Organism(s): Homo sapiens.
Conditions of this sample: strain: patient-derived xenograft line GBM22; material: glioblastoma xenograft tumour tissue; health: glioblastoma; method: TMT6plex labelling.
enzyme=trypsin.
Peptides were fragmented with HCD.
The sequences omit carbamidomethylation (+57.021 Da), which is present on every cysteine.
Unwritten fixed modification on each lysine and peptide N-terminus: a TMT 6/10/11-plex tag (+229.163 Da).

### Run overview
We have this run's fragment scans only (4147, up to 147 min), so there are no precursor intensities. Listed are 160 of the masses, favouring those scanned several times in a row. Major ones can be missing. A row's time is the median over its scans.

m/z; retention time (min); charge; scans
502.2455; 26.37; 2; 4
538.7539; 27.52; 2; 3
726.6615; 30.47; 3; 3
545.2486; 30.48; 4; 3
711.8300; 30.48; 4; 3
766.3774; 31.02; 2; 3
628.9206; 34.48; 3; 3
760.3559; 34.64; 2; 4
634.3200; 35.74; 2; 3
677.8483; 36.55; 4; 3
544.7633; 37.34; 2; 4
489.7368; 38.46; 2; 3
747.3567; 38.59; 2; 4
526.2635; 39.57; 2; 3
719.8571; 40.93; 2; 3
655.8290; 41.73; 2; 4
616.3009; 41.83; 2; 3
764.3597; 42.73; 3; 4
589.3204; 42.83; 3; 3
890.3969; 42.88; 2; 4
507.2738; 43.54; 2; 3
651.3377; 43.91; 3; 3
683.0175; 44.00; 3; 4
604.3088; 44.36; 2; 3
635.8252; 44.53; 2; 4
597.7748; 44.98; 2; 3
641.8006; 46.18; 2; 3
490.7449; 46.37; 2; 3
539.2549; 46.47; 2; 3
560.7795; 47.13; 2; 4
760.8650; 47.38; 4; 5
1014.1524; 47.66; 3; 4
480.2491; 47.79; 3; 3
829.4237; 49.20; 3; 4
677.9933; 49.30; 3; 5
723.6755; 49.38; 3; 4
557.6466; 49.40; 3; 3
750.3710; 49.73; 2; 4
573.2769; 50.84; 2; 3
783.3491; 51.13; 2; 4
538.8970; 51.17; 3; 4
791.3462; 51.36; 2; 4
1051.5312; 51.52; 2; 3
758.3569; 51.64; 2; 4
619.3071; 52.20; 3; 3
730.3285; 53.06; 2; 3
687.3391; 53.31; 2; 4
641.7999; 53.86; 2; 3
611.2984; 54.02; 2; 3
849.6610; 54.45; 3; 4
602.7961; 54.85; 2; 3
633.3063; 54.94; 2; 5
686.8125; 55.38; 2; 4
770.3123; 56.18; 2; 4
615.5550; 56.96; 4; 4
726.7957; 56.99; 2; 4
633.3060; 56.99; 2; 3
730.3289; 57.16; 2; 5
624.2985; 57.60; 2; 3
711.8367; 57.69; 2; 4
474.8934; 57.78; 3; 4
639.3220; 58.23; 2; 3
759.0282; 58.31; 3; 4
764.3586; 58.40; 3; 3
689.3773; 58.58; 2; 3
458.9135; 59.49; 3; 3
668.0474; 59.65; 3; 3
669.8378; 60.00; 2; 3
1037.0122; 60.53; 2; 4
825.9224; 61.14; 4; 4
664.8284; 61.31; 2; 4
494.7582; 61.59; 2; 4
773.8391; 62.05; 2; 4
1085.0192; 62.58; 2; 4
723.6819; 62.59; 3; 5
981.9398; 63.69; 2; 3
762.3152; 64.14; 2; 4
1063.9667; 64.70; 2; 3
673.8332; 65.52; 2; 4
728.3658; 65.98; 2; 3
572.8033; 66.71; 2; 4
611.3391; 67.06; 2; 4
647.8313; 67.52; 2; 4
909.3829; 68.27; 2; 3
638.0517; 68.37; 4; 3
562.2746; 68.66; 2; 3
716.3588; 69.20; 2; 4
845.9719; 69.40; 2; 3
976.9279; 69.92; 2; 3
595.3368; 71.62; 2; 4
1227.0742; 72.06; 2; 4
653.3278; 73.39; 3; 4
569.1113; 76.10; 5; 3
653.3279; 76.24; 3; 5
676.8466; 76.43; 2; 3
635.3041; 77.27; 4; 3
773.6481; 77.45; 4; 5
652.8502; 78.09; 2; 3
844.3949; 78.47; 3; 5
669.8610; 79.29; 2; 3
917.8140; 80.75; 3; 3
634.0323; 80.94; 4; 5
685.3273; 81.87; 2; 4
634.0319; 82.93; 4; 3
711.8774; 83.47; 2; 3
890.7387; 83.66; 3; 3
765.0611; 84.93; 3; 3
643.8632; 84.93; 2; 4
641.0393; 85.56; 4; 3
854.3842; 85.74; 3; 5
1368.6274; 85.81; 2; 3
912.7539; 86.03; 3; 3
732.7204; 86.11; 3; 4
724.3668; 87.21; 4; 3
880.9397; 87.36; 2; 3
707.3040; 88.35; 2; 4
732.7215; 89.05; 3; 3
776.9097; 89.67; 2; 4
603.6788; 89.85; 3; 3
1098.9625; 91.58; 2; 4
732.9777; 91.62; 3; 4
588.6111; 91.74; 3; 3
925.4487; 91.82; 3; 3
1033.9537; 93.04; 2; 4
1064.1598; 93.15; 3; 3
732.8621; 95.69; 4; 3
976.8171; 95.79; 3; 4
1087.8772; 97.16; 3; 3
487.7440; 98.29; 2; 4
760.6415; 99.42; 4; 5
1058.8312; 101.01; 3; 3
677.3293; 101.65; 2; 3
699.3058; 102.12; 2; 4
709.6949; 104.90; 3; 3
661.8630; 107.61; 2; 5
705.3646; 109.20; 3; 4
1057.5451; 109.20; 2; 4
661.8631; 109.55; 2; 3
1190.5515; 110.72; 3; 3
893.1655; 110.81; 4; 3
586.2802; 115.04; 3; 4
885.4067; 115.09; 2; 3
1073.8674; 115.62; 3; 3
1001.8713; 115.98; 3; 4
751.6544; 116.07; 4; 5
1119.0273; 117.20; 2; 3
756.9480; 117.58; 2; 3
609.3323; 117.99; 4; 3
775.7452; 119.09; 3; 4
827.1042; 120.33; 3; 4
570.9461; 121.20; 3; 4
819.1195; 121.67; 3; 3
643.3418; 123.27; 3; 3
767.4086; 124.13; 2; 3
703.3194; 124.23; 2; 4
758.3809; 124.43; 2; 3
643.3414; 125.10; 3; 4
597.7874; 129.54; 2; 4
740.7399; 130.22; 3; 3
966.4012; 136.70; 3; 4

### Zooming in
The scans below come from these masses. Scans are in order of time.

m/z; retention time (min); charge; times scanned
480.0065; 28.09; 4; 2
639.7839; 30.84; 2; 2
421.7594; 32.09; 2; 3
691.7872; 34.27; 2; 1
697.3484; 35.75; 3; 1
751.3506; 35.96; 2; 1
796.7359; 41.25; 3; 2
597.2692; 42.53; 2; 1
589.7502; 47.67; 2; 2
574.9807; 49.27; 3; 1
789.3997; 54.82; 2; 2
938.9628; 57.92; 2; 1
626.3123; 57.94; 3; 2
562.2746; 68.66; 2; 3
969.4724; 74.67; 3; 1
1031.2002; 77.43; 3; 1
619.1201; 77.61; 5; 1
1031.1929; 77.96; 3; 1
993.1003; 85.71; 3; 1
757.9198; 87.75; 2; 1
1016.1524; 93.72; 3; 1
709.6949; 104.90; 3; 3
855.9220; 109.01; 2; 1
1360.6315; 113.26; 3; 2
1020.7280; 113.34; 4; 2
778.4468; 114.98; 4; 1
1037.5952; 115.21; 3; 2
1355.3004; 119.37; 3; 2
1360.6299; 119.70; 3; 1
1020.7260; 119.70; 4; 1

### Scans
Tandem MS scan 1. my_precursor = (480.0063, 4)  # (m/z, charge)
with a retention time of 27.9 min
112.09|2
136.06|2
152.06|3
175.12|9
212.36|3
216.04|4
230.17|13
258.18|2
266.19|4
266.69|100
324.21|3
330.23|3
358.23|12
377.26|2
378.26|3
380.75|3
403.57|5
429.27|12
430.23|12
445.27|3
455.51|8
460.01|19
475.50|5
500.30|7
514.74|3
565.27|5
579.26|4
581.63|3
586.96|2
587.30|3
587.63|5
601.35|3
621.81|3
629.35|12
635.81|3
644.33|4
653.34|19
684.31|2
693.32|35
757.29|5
Identified fragments: y1+ 175.12 | y2++ 266.69 | y3++ 324.21 | y4++ 380.75 | y5++ 445.27 | y7+++ 430.23 | b1+ 358.23 | b2+ 429.27 | b3+ 500.30 | b4+ 629.35 | b6++ 514.74 | b7++ 579.26 | b8++ 635.81 | b9++ 693.32 | b10+++ 581.63 | y2-NH3++ 258.18 | b9-H2O++ 684.31 | a1+ 330.23 | a4+ 601.35 | precursor-H3PO4++++ 455.51 | precursor-H2O++++ 475.50 | imm R-NH3 112.09 | imm Y(ph) 216.04 | tag ion 230.17
Proposed sequence: QAAEY[Phospho]REIDKR, 0.99

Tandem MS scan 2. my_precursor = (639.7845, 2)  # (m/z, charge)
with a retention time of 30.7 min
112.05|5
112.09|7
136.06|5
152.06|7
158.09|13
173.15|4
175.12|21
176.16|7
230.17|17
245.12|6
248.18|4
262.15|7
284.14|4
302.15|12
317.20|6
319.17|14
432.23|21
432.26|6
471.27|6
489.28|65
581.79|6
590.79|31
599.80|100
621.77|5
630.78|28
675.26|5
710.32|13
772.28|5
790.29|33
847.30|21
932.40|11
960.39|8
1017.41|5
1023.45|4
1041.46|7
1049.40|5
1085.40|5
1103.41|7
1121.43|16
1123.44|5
Identified fragments: y1+ 175.12 | y2+ 262.15 | y3+ 319.17 | y4+ 432.26 | y5+ 489.28 | b1+ 317.20 | b2+ 432.23 | b3+ 675.26 | b4+ 790.29 | b5+ 847.30 | b6+ 960.39 | b7+ 1017.41 | y1-NH3+ 158.09 | y2-NH3+ 245.12 | y3-NH3+ 302.15 | y5-H2O+ 471.27 | b4-H2O+ 772.28 | a6+ 932.40 | precursor-H3PO4++ 590.79 | precursor-H2O++ 630.78 | imm R-NH3 112.09 | tag ion 230.17
Proposed sequence: SDY[Phospho]DGIGSR, 0.99

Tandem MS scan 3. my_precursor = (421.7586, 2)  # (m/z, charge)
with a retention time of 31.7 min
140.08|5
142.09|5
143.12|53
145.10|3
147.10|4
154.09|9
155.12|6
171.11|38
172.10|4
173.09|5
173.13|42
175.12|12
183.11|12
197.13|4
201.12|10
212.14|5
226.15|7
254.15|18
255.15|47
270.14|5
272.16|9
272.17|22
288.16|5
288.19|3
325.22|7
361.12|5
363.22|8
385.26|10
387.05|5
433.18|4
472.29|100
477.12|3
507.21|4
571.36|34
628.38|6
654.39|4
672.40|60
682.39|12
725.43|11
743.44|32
Identified fragments: no assignments
Proposed sequence: no confident match

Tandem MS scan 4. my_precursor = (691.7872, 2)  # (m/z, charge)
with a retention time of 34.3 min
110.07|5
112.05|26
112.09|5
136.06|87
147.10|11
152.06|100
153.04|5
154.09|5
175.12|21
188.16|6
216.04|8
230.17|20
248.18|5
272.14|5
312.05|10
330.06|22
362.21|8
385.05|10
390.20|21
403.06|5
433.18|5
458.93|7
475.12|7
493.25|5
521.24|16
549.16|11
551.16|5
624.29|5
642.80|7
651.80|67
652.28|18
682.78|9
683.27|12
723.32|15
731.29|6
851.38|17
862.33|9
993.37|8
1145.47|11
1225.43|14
Identified fragments: y1+ 175.12 | y5+ 731.29 | y6+ 862.33 | y7+ 993.37 | b1+ 390.20 | b2+ 521.24 | b3+ 652.28 | b4+ 723.32 | b5+ 851.38 | y2-NH3+ 272.14 | a1+ 362.21 | a2+ 493.25 | a3+ 624.29 | precursor-H3PO4++ 642.80 | precursor-H2O++ 682.78 | precursor-NH3++ 683.27 | imm R-NH3 112.09 | imm Y(ph) 216.04 | tag ion 230.17
Proposed sequence: CMMAQY[Phospho]NR, 0.99

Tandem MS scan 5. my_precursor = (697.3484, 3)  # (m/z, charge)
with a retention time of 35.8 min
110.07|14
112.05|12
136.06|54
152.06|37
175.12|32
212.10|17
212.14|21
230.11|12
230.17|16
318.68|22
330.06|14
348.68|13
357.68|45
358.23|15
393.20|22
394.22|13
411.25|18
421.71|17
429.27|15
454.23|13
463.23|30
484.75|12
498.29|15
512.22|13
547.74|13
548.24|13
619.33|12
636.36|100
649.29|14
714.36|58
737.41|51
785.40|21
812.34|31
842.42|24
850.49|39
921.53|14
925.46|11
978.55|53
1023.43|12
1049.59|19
Identified fragments: y1+ 175.12 | y3+ 411.25 | y5+ 636.36 | y5++ 318.68 | y6+ 737.41 | y7+ 850.49 | y8+ 921.53 | y9+ 978.55 | y10+ 1049.59 | b1+ 358.23 | b2+ 429.27 | b5+ 812.34 | y3-NH3+ 394.22 | y5-NH3+ 619.33 | b3-H3PO4+ 498.29 | b5-H3PO4+ 714.36 | b6-H3PO4+ 785.40 | b7-H3PO4+ 842.42 | b8-H2O+ 1023.43 | internal AGT-H2O 212.10 | internal AGT 230.11 | imm H 110.07 | tag ion 230.17
Proposed sequence: QAS[Phospho]TDAGTAGALTPQHVR, 0.90; alternatively QAST[Phospho]DAGTAGALTPQHVR, 0.05

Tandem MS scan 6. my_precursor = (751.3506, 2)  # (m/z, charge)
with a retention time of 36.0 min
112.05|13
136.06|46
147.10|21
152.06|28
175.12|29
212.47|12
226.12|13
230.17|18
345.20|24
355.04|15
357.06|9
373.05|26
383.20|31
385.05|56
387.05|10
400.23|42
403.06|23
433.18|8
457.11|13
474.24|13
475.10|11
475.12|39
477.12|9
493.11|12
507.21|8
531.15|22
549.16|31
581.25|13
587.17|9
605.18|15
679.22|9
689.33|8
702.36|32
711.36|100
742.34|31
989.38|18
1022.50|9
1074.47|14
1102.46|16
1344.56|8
Identified fragments: y1+ 175.12 | y3+ 400.23 | b1+ 345.20 | b2+ 474.24 | b4+ 689.33 | b6+ 989.38 | b7+ 1102.46 | y3-NH3+ 383.20 | a7+ 1074.47 | precursor-H3PO4++ 702.36 | precursor-H2O++ 742.34 | tag ion 230.17
Proposed sequence: DETNY[Phospho]GIPQR, 0.99

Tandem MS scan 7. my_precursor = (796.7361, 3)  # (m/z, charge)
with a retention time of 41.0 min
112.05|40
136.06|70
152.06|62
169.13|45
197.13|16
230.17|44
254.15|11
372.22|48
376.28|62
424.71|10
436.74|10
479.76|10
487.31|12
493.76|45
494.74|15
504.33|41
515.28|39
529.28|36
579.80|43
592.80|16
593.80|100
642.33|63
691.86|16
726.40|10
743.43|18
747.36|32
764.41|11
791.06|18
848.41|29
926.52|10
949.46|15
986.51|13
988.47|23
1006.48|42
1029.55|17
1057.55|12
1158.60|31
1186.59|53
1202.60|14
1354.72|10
Identified fragments: y1+ 376.28 | y2+ 504.33 | y3+ 747.36 | y4+ 848.41 | y4++ 424.71 | y5+ 949.46 | y6+ 1006.48 | y8+ 1202.60 | b4+ 743.43 | b4++ 372.22 | b5++ 436.74 | b6+ 986.51 | b6++ 493.76 | b7+ 1057.55 | b7++ 529.28 | b8+ 1186.59 | b8++ 593.80 | b9++ 642.33 | b10++ 691.86 | y2-NH3+ 487.31 | y6-H2O+ 988.47 | y6-H2O++ 494.74 | y8-H2O++ 592.80 | b4-NH3+ 726.40 | a7+ 1029.55 | a8+ 1158.60 | precursor-NH3+++ 791.06 | internal PV-CO 169.13 | internal PV 197.13 | internal PVG 254.15 | tag ion 230.17
Proposed sequence: LREDENAEPVGTTY[Phospho]QK, 0.99

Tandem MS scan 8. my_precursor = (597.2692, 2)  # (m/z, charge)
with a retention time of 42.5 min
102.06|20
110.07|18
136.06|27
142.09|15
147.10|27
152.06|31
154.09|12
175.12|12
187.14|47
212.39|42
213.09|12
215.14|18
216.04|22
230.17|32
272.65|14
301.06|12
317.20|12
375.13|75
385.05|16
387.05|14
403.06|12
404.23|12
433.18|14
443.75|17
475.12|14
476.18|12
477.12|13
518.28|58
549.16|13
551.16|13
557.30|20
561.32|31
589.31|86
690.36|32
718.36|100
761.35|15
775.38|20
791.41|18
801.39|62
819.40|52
Identified fragments: y2+ 375.13 | y3+ 476.18 | b1+ 317.20 | b2+ 404.23 | b3+ 518.28 | b4+ 589.31 | b5+ 718.36 | b6+ 819.40 | b6-H2O+ 801.39 | a4+ 561.32 | a5+ 690.36 | a6+ 791.41 | internal TL-CO 187.14 | internal TL 215.14 | imm E 102.06 | imm Y(ph) 216.04 | tag ion 230.17
Proposed sequence: SSNAETLY[Phospho], 0.99

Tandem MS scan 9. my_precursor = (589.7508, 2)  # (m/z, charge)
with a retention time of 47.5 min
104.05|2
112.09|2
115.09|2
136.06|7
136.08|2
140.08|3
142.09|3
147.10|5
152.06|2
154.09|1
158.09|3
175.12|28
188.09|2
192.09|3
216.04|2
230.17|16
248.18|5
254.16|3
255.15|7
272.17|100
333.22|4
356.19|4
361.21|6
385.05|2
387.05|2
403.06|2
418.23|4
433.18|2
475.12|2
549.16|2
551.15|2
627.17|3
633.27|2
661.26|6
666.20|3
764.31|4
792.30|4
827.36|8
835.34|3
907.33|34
Identified fragments: y1+ 175.12 | y2+ 272.17 | b1+ 361.21 | b2+ 418.23 | b3+ 661.26 | b4+ 792.30 | b5+ 907.33 | y1-NH3+ 158.09 | y2-H2O+ 254.16 | y2-NH3+ 255.15 | a1+ 333.22 | a3+ 633.27 | a4+ 764.31 | imm M 104.05 | imm R-NH3 112.09 | imm Y 136.08 | imm Y(ph) 216.04 | tag ion 230.17
Proposed sequence: MGY[Phospho]MDPR, 0.99

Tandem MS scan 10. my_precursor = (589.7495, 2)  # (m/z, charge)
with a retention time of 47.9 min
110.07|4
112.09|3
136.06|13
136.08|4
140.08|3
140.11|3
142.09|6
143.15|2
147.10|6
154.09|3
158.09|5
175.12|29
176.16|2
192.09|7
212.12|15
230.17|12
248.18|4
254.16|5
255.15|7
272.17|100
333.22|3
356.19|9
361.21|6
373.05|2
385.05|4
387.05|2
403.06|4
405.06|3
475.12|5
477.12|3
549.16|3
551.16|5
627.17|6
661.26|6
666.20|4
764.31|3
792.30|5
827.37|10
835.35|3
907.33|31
The same precursor as scan 9 and at about the same time. The peaks in common include scan 9's b1+, b3+, b4+, b5+, y1+ and y2+.
Identified fragments: y1+ 175.12 | y2+ 272.17 | b1+ 361.21 | b3+ 661.26 | b4+ 792.30 | b5+ 907.33 | y1-NH3+ 158.09 | y2-H2O+ 254.16 | y2-NH3+ 255.15 | a1+ 333.22 | a4+ 764.31 | imm R-NH3 112.09 | imm Y 136.08 | tag ion 230.17
Proposed sequence: MGY[Phospho]MDPR, 0.99

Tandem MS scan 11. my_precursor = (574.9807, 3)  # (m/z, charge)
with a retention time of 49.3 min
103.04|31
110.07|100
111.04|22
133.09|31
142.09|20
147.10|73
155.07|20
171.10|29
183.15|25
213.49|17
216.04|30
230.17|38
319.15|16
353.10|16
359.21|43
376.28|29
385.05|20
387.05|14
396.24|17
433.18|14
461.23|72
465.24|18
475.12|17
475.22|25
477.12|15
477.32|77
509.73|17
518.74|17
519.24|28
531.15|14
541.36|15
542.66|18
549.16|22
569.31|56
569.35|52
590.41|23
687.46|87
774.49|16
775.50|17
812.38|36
Identified fragments: y1+ 376.28 | y2+ 477.32 | y3+ 590.41 | y4+ 687.46 | y5+ 774.49 | b1+ 359.21 | b3+ 569.35 | b4+ 812.38 | b5++ 475.22 | b6++ 518.74 | b6-H2O++ 509.73 | a3+ 541.36 | imm H 110.07 | imm Y(ph) 216.04 | tag ion 230.17
Proposed sequence: EPIY[Phospho]HSPITK, 0.99

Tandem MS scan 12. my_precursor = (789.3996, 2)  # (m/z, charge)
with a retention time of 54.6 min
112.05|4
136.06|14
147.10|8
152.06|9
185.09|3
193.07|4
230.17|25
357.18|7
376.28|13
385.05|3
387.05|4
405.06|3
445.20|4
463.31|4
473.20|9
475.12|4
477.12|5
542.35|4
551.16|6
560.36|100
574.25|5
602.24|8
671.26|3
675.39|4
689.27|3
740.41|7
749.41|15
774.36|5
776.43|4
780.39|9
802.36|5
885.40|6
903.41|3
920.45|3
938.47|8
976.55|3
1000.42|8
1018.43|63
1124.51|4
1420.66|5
Identified fragments: y1+ 376.28 | y2+ 463.31 | y3+ 560.36 | y4+ 675.39 | y5+ 776.43 | y7+ 976.55 | b1+ 473.20 | b2+ 602.24 | b3+ 689.27 | b4+ 802.36 | b5+ 903.41 | b6+ 1018.43 | y3-H2O+ 542.35 | b3-H2O+ 671.26 | b5-H2O+ 885.40 | b6-H2O+ 1000.42 | a1+ 445.20 | a2+ 574.25 | a4+ 774.36 | precursor-H3PO4++ 740.41 | precursor-H2O++ 780.39 | internal PS 185.09 | tag ion 230.17
Proposed sequence: Y[Phospho]ESLTDPSK, 0.99

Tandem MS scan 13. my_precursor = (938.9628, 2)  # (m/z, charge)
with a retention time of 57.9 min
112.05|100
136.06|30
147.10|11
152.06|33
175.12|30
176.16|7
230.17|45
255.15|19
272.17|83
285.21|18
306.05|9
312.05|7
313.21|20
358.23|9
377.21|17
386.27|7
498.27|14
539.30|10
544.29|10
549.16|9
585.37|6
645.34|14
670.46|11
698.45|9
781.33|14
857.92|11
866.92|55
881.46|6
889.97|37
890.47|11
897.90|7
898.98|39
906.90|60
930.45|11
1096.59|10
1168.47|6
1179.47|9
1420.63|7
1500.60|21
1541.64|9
Identified fragments: y1+ 175.12 | y5+ 781.33 | y9+ 1179.47 | b1+ 386.27 | b3+ 585.37 | b4+ 698.45 | b8+ 1096.59 | a4+ 670.46 | precursor-H3PO4++ 889.97 | precursor-NH3++ 930.45 | tag ion 230.17
Proposed sequence: RAQIPEGDY[Phospho]LSYR, 0.75; alternatively RAQIPEGDYLSY[Phospho]R, 0.20

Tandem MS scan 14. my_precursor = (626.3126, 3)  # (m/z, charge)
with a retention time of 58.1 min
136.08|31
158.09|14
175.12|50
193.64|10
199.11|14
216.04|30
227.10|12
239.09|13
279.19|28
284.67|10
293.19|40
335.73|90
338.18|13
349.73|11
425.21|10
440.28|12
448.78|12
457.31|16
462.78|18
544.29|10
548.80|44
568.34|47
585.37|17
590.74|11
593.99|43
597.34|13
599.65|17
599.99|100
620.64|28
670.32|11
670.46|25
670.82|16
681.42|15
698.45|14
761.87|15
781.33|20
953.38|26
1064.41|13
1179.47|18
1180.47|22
Identified fragments: y1+ 175.12 | y2+ 338.18 | y3+ 425.21 | y5+ 781.33 | y7+ 953.38 | y9+ 1179.47 | b1++ 193.64 | b2+ 457.31 | b3+ 585.37 | b3++ 293.19 | b4+ 698.45 | b4++ 349.73 | b6++ 462.78 | b8++ 548.80 | b9++ 670.32 | y1-NH3+ 158.09 | y8-H2O+ 1064.41 | b2-NH3+ 440.28 | b3-NH3+ 568.34 | b3-NH3++ 284.67 | b4-NH3+ 681.42 | a4+ 670.46 | internal PE-CO 199.11 | internal PE 227.10 | imm Y 136.08 | imm Y(ph) 216.04 | b9++ M+1 670.82 | y9+ M+1 1180.47
Proposed sequence: RAQIPEGDY[Phospho]LSYR, 0.99

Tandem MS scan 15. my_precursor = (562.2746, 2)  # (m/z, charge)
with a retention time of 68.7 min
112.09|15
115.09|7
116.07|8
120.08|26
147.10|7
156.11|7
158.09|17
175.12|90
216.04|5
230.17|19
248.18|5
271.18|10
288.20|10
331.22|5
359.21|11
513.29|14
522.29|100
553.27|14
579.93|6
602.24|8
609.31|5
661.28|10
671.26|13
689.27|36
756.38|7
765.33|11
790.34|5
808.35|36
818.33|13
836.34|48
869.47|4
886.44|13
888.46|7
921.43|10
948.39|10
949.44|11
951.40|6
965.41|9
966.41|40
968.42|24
Identified fragments: no assignments
Proposed sequence: no reliable match

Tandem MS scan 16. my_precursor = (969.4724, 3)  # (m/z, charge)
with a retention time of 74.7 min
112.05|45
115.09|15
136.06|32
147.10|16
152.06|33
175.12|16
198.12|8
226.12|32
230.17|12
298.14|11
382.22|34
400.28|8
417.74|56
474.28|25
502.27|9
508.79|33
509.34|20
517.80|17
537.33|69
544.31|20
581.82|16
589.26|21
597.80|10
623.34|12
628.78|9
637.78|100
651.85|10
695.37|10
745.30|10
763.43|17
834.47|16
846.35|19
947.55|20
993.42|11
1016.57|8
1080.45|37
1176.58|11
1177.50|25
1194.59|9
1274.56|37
Identified fragments: y1+ 175.12 | y4+ 502.27 | y5+ 745.30 | y6+ 846.35 | y7+ 993.42 | y8+ 1080.45 | y9+ 1177.50 | y9++ 589.26 | y10+ 1274.56 | y10++ 637.78 | b2+ 400.28 | b3+ 537.33 | b5+ 763.43 | b5++ 382.22 | b6+ 834.47 | b6++ 417.74 | b7+ 947.55 | b7++ 474.28 | b8++ 517.80 | b10++ 581.82 | y10-H2O++ 628.78 | b8-H2O+ 1016.57 | b8-H2O++ 508.79 | b9-H2O++ 544.31 | b11-H2O++ 623.34 | b12-H2O++ 651.85 | b13-H2O++ 695.37 | a3+ 509.34 | internal PQ-CO 198.12 | internal PQ 226.12 | internal PEA 298.14 | tag ion 230.17
Proposed sequence: LGHPEALSAGTGSPQPPSFTY[Phospho]AQQR, 0.99

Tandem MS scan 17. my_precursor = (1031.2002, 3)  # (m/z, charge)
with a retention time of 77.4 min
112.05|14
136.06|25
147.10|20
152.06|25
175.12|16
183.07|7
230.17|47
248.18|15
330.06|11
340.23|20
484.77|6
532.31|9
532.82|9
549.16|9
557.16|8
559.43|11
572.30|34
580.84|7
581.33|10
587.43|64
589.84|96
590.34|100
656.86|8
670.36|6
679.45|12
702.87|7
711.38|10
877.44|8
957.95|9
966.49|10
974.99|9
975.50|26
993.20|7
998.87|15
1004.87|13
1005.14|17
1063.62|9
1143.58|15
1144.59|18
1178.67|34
Identified fragments: y1+ 175.12 | y3+ 679.45 | y3++ 340.23 | y6++ 484.77 | y8+ 1178.67 | y8++ 589.84 | y10++ 711.38 | y15++ 974.99 | b1+ 587.43 | b5+ 1143.58 | b5++ 572.30 | b7++ 670.36 | y7-H2O+ 1063.62 | y7-H2O++ 532.31 | y8-H2O++ 580.84 | y10-NH3++ 702.87 | y15-NH3++ 966.49 | a1+ 559.43 | internal PTY[Phospho]D 557.16 | tag ion 230.17 | y7-H2O++ M+1 532.82 | y8-H2O++ M+1 581.33 | y8++ M+1 590.34 | b5+ M+1 1144.59
Proposed sequence: KPTY[Phospho]DPVSEDQDPLSSDFKR, 0.90

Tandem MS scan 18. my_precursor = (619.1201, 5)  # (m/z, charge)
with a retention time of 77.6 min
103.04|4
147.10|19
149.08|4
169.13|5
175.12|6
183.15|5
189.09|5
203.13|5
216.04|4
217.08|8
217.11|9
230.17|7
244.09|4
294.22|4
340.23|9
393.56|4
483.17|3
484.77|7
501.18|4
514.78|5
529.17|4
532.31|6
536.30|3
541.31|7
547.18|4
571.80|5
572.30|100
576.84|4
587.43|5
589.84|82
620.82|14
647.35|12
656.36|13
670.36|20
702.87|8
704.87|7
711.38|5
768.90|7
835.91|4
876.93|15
Same neutral mass as scan 17, in a different charge state and at about the same time. Shared peaks include that scan's b1+, b5++, b7++, y1+, y3++, y6++, y8++ and y10++.
Identified fragments: y1+ 175.12 | y3++ 340.23 | y6++ 484.77 | y7++ 541.31 | y8++ 589.84 | y8+++ 393.56 | y9++ 647.35 | y10++ 711.38 | y11++ 768.90 | y13++ 876.93 | b1+ 587.43 | b1++ 294.22 | b4++ 514.78 | b5++ 572.30 | b6++ 620.82 | b7++ 670.36 | b10++ 835.91 | y7-H2O++ 532.31 | y10-NH3++ 702.87 | b8-H2O++ 704.87 | internal SE-CO 189.09 | internal SE 217.08 | internal DQ 244.09 | imm Y(ph) 216.04 | tag ion 230.17
Proposed sequence: KPTY[Phospho]DPVSEDQDPLSSDFKR, 0.99

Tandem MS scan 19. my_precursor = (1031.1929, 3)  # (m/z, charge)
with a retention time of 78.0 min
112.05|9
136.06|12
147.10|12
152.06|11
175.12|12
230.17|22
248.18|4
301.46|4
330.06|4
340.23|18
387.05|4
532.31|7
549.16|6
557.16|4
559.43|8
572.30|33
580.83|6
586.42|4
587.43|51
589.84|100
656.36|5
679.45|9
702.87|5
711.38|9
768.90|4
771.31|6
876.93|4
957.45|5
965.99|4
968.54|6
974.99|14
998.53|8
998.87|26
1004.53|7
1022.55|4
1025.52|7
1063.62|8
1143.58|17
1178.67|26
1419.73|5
Same neutral mass as scan 18, in a different charge state and at about the same time. Shared peaks include scan 18's b1+, b5++, y1+, y3++, y8++, y10++, y11++ and y13++.
Identified fragments: y1+ 175.12 | y3+ 679.45 | y3++ 340.23 | y6+ 968.54 | y8+ 1178.67 | y8++ 589.84 | y10++ 711.38 | y11++ 768.90 | y13++ 876.93 | y15++ 974.99 | b1+ 587.43 | b5+ 1143.58 | b5++ 572.30 | b12++ 957.45 | y7-H2O+ 1063.62 | y7-H2O++ 532.31 | y8-H2O++ 580.83 | y10-NH3++ 702.87 | y15-H2O++ 965.99 | a1+ 559.43 | precursor-H3PO4+++ 998.53 | precursor-NH3+++ 1025.52 | internal PTY[Phospho]D 557.16 | tag ion 230.17 | precursor-H3PO4+++ M+1 998.87
Proposed sequence: KPTY[Phospho]DPVSEDQDPLSSDFKR, 0.85; alternatively something unlisted, 0.15

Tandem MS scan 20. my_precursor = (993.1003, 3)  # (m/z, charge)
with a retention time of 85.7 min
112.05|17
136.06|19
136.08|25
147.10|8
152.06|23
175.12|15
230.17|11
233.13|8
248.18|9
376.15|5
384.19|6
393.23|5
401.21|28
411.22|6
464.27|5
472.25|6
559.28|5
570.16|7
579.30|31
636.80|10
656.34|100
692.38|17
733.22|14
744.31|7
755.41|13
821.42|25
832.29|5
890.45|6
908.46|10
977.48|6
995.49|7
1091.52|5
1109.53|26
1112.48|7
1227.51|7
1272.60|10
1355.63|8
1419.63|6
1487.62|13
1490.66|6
Identified fragments: y1+ 175.12 | y3+ 401.21 | y4+ 472.25 | y5+ 559.28 | y6+ 656.34 | y7+ 755.41 | y9+ 1112.48 | y10+ 1227.51 | y12+ 1487.62 | y12++ 744.31 | b1+ 393.23 | b2+ 464.27 | b3+ 579.30 | b4+ 692.38 | b5+ 821.42 | b6+ 908.46 | b7+ 995.49 | b8+ 1109.53 | b9+ 1272.60 | b10+ 1419.63 | b11+ 1490.66 | y3-NH3+ 384.19 | b6-H2O+ 890.45 | b7-H2O+ 977.48 | b8-H2O+ 1091.52 | b10-CH4SO+ 1355.63 | internal PYD 376.15 | internal PYDNY[Phospho] 733.22 | internal PYDNY[Phospho]V 832.29 | imm Y 136.08 | tag ion 230.17
Proposed sequence: YADIESSNYM[Oxidation]APYDNY[Phospho]VPSAPER, 0.99

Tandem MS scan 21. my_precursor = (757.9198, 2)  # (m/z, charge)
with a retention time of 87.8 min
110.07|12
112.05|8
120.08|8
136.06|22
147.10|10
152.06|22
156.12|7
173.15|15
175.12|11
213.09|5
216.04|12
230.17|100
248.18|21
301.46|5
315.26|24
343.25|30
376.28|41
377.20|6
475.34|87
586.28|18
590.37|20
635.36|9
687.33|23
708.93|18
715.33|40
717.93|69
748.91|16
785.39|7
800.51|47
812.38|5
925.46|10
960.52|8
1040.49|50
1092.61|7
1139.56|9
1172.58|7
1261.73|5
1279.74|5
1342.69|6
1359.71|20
Identified fragments: y1+ 376.28 | y2+ 475.34 | y3+ 590.37 | y5+ 800.51 | y7+ 1172.58 | b1+ 343.25 | b2+ 586.28 | b3+ 715.33 | b4+ 812.38 | b5+ 925.46 | b6+ 1040.49 | b7+ 1139.56 | a1+ 315.26 | a3+ 687.33 | precursor-H3PO4++ 708.93 | precursor-H2O++ 748.91 | imm Y(ph) 216.04 | tag ion 230.17
Proposed sequence: IY[Phospho]EPLDVK, 0.99

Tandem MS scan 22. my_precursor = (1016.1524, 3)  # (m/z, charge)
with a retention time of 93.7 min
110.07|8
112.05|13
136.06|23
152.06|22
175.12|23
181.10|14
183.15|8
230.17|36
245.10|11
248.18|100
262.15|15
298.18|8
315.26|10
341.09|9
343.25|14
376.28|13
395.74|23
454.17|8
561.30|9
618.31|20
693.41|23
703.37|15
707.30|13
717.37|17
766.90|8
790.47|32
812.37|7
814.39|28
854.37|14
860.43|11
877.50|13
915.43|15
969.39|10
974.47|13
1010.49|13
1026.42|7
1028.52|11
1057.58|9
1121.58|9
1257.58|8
Identified fragments: y1+ 376.28 | y4+ 693.41 | y5+ 790.47 | y5++ 395.74 | y6+ 877.50 | y8+ 1121.58 | y8++ 561.30 | b3+ 707.30 | b4+ 854.37 | y8-CH4SO+ 1057.58 | internal PLS 298.18 | tag ion 230.17
Proposed sequence: YAY[Phospho]FNGCSSPTAPLSPM[Oxidation]SPPGYK, 0.60; alternatively Y[Phospho]AYFNGCSSPTAPLSPM[Oxidation]SPPGYK, 0.25

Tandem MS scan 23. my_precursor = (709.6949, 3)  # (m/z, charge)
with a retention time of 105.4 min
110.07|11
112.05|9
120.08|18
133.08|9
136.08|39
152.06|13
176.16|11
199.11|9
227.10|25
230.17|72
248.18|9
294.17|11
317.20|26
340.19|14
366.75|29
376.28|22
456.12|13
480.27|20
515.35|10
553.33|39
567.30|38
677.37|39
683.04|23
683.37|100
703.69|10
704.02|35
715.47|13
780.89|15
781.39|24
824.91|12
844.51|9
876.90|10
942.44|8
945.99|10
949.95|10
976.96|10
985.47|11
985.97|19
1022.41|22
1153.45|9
Identified fragments: y1+ 376.28 | y4++ 366.75 | y7++ 553.33 | y10++ 780.89 | b1+ 317.20 | b2+ 480.27 | b3+ 567.30 | b6+ 1022.41 | b7+ 1153.45 | y2-NH3+ 515.35 | y4-NH3+ 715.47 | y5-NH3+ 844.51 | precursor-H2O+++ 703.69 | precursor-NH3+++ 704.02 | internal PY[Phospho]D 456.12 | imm Y 136.08 | tag ion 230.17 | y10++ M+1 781.39
Proposed sequence: SYSPY[Phospho]DMLESIRK, 0.99

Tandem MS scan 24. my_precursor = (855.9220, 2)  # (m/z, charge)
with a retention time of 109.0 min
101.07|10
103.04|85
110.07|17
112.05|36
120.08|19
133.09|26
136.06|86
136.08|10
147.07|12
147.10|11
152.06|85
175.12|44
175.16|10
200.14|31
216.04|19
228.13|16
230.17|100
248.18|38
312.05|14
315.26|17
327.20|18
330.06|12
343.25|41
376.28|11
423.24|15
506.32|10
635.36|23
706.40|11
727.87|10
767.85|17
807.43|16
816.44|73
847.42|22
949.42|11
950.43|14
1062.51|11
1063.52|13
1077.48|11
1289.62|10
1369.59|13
Identified fragments: y1+ 175.12 | y3+ 423.24 | b1+ 343.25 | b2+ 506.32 | b3+ 635.36 | b4+ 706.40 | b5+ 949.42 | b6+ 1062.51 | a1+ 315.26 | imm F 120.08 | imm Y 136.08 | imm Y(ph) 216.04 | tag ion 230.17 | b6+ M+1 1063.52
Proposed sequence: LYEAY[Phospho]LPETFR, 0.99

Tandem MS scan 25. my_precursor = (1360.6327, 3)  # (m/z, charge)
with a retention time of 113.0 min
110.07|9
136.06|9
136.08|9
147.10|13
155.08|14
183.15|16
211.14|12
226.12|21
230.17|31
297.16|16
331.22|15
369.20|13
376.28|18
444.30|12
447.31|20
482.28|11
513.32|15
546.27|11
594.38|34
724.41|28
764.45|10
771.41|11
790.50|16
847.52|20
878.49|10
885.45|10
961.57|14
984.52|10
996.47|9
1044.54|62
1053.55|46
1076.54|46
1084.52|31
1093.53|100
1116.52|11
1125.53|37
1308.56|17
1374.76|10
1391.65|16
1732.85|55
Identified fragments: y3+ 369.20 | y4+ 482.28 | y6+ 724.41 | y10+ 1308.56 | y16++ 1125.53 | b1+ 331.22 | b2+ 444.30 | y16-CH4SO++ 1093.53 | y16-H2O++ 1116.52 | b3-H3PO4+ 513.32 | b5-H3PO4+ 771.41 | b6-H3PO4+ 885.45 | b7-H3PO4+ 984.52 | b10-H3PO4+ 1391.65 | b13-H3PO4+ 1732.85 | imm H 110.07 | imm Y 136.08 | tag ion 230.17
Proposed sequence: TLS[Phospho]EENVYEDILDPPM[Oxidation]KENPY[Phospho]EDIELHGR, 0.90

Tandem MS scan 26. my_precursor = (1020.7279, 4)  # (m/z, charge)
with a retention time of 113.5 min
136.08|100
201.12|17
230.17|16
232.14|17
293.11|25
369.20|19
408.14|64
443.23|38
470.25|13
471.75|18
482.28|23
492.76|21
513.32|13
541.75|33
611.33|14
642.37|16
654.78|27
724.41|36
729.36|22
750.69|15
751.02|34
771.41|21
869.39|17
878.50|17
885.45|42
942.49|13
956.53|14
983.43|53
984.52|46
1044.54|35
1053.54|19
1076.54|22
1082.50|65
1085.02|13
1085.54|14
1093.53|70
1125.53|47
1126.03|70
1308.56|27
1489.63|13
Same neutral mass as scan 25, in a different charge state. The peaks in common include that scan's y3+, y4+, y6+, y10+ and y16++.
Identified fragments: y2+ 232.14 | y3+ 369.20 | y4+ 482.28 | y5+ 611.33 | y6+ 724.41 | y10+ 1308.56 | y10++ 654.78 | y16++ 1125.53 | y16+++ 750.69 | b5+ 869.39 | b6+ 983.43 | b7+ 1082.50 | b10+ 1489.63 | y16-CH4SO++ 1093.53 | b3-H3PO4+ 513.32 | b4-H3PO4+ 642.37 | b5-H3PO4+ 771.41 | b6-H3PO4+ 885.45 | b7-H3PO4+ 984.52 | internal YE 293.11 | internal YED 408.14 | internal PPM[Oxidation]KEN 942.49 | imm Y 136.08 | tag ion 230.17 | y16+++ M+1 751.02 | y16++ M+1 1126.03
Proposed sequence: TLS[Phospho]EENVYEDILDPPM[Oxidation]KENPY[Phospho]EDIELHGR, 0.55; alternatively T[Phospho]LSEENVYEDILDPPM[Oxidation]KENPY[Phospho]EDIELHGR, 0.30

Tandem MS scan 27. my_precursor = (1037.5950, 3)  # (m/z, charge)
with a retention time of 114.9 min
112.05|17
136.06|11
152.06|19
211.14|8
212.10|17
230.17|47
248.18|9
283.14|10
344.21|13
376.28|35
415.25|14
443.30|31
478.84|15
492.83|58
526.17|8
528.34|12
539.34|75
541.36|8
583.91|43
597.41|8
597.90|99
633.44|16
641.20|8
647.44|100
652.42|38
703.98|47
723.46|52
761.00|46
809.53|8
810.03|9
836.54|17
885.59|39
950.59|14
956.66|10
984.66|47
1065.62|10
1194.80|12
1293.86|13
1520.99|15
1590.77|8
Identified fragments: y1+ 376.28 | y2+ 539.34 | y3+ 652.42 | y4+ 723.46 | y5+ 836.54 | y6+ 950.59 | y7+ 1065.62 | y11+ 1590.77 | b1+ 344.21 | b2+ 415.25 | b3+ 528.34 | b4+ 885.59 | b4++ 443.30 | b5+ 984.66 | b5++ 492.83 | b6++ 541.36 | b7+ 1194.80 | b7++ 597.90 | b8+ 1293.86 | b8++ 647.44 | b9++ 703.98 | b10+ 1520.99 | b10++ 761.00 | b11++ 809.53 | a5+ 956.66 | internal PI 211.14 | internal NP 212.10 | internal PNA 283.14 | internal PNAY[Phospho] 526.17 | internal PNAY[Phospho]D 641.20 | tag ion 230.17 | b11++ M+1 810.03
Proposed sequence: NAIKVPIVINPNAY[Phospho]DNLAIYK, 0.99

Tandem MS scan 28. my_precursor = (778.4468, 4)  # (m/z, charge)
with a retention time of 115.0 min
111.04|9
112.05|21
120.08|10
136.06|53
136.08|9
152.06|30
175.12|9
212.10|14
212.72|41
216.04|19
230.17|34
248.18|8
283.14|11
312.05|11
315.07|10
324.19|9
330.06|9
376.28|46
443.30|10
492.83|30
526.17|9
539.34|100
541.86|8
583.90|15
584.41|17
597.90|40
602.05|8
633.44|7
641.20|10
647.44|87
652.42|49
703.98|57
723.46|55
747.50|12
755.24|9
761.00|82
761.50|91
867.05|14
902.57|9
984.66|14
Same neutral mass as scan 27, in a different charge state and at about the same time. Shared peaks include scan 27's b7++, b8++, b9++, b10++, y1+, y2+, y3+ and y4+.
Identified fragments: y1+ 376.28 | y2+ 539.34 | y3+ 652.42 | y4+ 723.46 | b4++ 443.30 | b5+ 984.66 | b5++ 492.83 | b7++ 597.90 | b8++ 647.44 | b9++ 703.98 | b10++ 761.00 | internal NP 212.10 | internal PNA 283.14 | internal AY[Phospho] 315.07 | internal PNAY[Phospho] 526.17 | internal PNAY[Phospho]D 641.20 | internal PNAY[Phospho]DN 755.24 | imm Y 136.08 | imm Y(ph) 216.04 | tag ion 230.17 | b10++ M+1 761.50
Proposed sequence: NAIKVPIVINPNAY[Phospho]DNLAIYK, 0.99

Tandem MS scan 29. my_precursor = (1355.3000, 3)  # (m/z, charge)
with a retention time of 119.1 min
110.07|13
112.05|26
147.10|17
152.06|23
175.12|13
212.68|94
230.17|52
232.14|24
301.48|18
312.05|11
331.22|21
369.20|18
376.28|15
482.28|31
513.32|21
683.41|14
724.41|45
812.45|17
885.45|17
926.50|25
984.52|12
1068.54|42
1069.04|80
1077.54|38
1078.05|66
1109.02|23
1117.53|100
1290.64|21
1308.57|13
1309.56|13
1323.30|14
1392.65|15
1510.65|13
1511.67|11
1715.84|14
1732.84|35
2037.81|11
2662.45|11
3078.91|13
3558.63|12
Relative to scan 25, this peptide measures about 16.00 Da lighter. Shared peaks include scan 25's b1+, y3+, y4+, y6+ and y10+. Moved by the same mass, divided by the ion's charge: that scan's y16++ to 1117.53.
Identified fragments: y1+ 175.12 | y2+ 232.14 | y3+ 369.20 | y4+ 482.28 | y6+ 724.41 | y10+ 1308.57 | y16++ 1117.53 | b1+ 331.22 | y16-NH3++ 1109.02 | b3-H3PO4+ 513.32 | b6-H3PO4+ 885.45 | b7-H3PO4+ 984.52 | b13-H3PO4+ 1732.84 | internal PPMK 683.41 | internal PPMKE 812.45 | internal PPMKEN 926.50 | imm H 110.07 | tag ion 230.17
Proposed sequence: TLS[Phospho]EENVYEDILDPPMKENPY[Phospho]EDIELHGR, 0.90

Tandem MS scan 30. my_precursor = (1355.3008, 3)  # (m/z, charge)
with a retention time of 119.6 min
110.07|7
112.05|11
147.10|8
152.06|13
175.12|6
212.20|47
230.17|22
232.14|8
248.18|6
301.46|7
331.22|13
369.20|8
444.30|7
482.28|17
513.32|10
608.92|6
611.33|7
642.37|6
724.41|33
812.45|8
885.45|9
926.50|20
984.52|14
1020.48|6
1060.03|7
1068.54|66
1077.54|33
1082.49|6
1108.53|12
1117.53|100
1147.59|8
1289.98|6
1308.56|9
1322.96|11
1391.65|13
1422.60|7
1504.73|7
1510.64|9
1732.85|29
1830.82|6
Same precursor as scan 29 and at about the same time. Shared peaks include that scan's b1+, y1+, y2+, y3+, y4+, y6+, y10+ and y16++.
Identified fragments: y1+ 175.12 | y2+ 232.14 | y3+ 369.20 | y4+ 482.28 | y5+ 611.33 | y6+ 724.41 | y10+ 1308.56 | y11+ 1422.60 | y14++ 1020.48 | y16++ 1117.53 | b1+ 331.22 | b2+ 444.30 | b7+ 1082.49 | b13+ 1830.82 | y16-H2O++ 1108.53 | b3-H3PO4+ 513.32 | b4-H3PO4+ 642.37 | b6-H3PO4+ 885.45 | b7-H3PO4+ 984.52 | b8-H3PO4+ 1147.59 | b10-H3PO4+ 1391.65 | b11-H3PO4+ 1504.73 | b13-H3PO4+ 1732.85 | internal PPMKE 812.45 | internal PPMKEN 926.50 | imm H 110.07 | tag ion 230.17
Proposed sequence: TLS[Phospho]EENVYEDILDPPMKENPY[Phospho]EDIELHGR, 0.99

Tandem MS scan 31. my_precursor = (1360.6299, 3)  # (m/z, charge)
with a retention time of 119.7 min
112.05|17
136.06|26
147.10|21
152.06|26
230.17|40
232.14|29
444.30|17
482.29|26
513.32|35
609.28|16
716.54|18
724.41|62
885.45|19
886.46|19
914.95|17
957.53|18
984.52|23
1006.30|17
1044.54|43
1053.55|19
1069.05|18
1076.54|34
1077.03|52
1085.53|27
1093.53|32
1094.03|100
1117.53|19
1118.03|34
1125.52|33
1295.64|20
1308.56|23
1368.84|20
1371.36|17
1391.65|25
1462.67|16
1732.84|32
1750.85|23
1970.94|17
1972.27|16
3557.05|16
The same precursor as scan 25, but 7 min later. Recurring here: scan 25's b2+, y4+, y6+, y10+ and y16++.
Identified fragments: y2+ 232.14 | y4+ 482.29 | y6+ 724.41 | y10+ 1308.56 | y16++ 1125.52 | b2+ 444.30 | y16-CH4SO++ 1093.53 | b3-H3PO4+ 513.32 | b6-H3PO4+ 885.45 | b7-H3PO4+ 984.52 | b10-H3PO4+ 1391.65 | b13-H3PO4+ 1732.84 | tag ion 230.17
Proposed sequence: TLS[Phospho]EENVYEDILDPPM[Oxidation]KENPY[Phospho]EDIELHGR, 0.90

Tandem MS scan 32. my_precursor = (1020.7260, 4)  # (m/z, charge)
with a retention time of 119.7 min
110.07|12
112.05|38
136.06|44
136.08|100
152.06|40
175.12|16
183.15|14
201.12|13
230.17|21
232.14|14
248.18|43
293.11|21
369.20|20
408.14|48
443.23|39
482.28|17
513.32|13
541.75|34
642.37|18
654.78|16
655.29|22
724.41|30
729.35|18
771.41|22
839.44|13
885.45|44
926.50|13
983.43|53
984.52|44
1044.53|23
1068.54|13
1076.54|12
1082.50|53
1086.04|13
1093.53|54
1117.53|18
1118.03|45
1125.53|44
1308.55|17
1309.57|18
The same neutral mass as scan 25, in a different charge state, but 7 min later. Shared peaks include scan 25's y3+, y4+, y6+, y10+ and y16++.
Identified fragments: y1+ 175.12 | y2+ 232.14 | y3+ 369.20 | y4+ 482.28 | y6+ 724.41 | y7+ 839.44 | y10+ 1308.55 | y10++ 654.78 | y16++ 1125.53 | b6+ 983.43 | b7+ 1082.50 | y16-CH4SO++ 1093.53 | b3-H3PO4+ 513.32 | b4-H3PO4+ 642.37 | b5-H3PO4+ 771.41 | b6-H3PO4+ 885.45 | b7-H3PO4+ 984.52 | internal YE 293.11 | internal YED 408.14 | imm H 110.07 | imm Y 136.08 | tag ion 230.17 | y10++ M+1 655.29 | y10+ M+1 1309.57
Proposed sequence: TLS[Phospho]EENVYEDILDPPM[Oxidation]KENPY[Phospho]EDIELHGR, 0.65; alternatively T[Phospho]LSEENVYEDILDPPM[Oxidation]KENPY[Phospho]EDIELHGR, 0.25

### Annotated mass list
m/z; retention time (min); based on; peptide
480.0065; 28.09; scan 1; QAAEY[Phospho]REIDKR
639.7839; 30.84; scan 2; SDY[Phospho]DGIGSR
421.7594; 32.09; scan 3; unknown
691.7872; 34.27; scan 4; CMMAQY[Phospho]NR
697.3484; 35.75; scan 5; QAS[Phospho]TDAGTAGALTPQHVR (site uncertain)
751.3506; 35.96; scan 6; DETNY[Phospho]GIPQR
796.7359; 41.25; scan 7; LREDENAEPVGTTY[Phospho]QK
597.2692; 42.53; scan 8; SSNAETLY[Phospho]
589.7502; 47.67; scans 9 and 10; MGY[Phospho]MDPR
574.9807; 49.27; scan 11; EPIY[Phospho]HSPITK
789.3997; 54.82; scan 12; Y[Phospho]ESLTDPSK
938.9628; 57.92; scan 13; RAQIPEGDY[Phospho]LSYR (site uncertain)
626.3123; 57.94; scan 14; RAQIPEGDY[Phospho]LSYR
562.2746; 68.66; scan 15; unknown
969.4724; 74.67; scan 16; LGHPEALSAGTGSPQPPSFTY[Phospho]AQQR
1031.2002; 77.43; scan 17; KPTY[Phospho]DPVSEDQDPLSSDFKR
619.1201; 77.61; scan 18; KPTY[Phospho]DPVSEDQDPLSSDFKR
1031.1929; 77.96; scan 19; KPTY[Phospho]DPVSEDQDPLSSDFKR
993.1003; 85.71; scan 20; YADIESSNYM[Oxidation]APYDNY[Phospho]VPSAPER
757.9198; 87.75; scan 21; IY[Phospho]EPLDVK
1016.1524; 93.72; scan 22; YAY[Phospho]FNGCSSPTAPLSPM[Oxidation]SPPGYK (site uncertain)
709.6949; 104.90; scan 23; SYSPY[Phospho]DMLESIRK
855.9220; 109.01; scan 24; LYEAY[Phospho]LPETFR
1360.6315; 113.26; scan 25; TLS[Phospho]EENVYEDILDPPM[Oxidation]KENPY[Phospho]EDIELHGR
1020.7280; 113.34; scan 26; TLS[Phospho]EENVYEDILDPPM[Oxidation]KENPY[Phospho]EDIELHGR (site uncertain)
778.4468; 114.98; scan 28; NAIKVPIVINPNAY[Phospho]DNLAIYK
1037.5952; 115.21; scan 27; NAIKVPIVINPNAY[Phospho]DNLAIYK
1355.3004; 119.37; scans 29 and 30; TLS[Phospho]EENVYEDILDPPMKENPY[Phospho]EDIELHGR
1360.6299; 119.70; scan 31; TLS[Phospho]EENVYEDILDPPM[Oxidation]KENPY[Phospho]EDIELHGR
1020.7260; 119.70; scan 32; TLS[Phospho]EENVYEDILDPPM[Oxidation]KENPY[Phospho]EDIELHGR (site uncertain)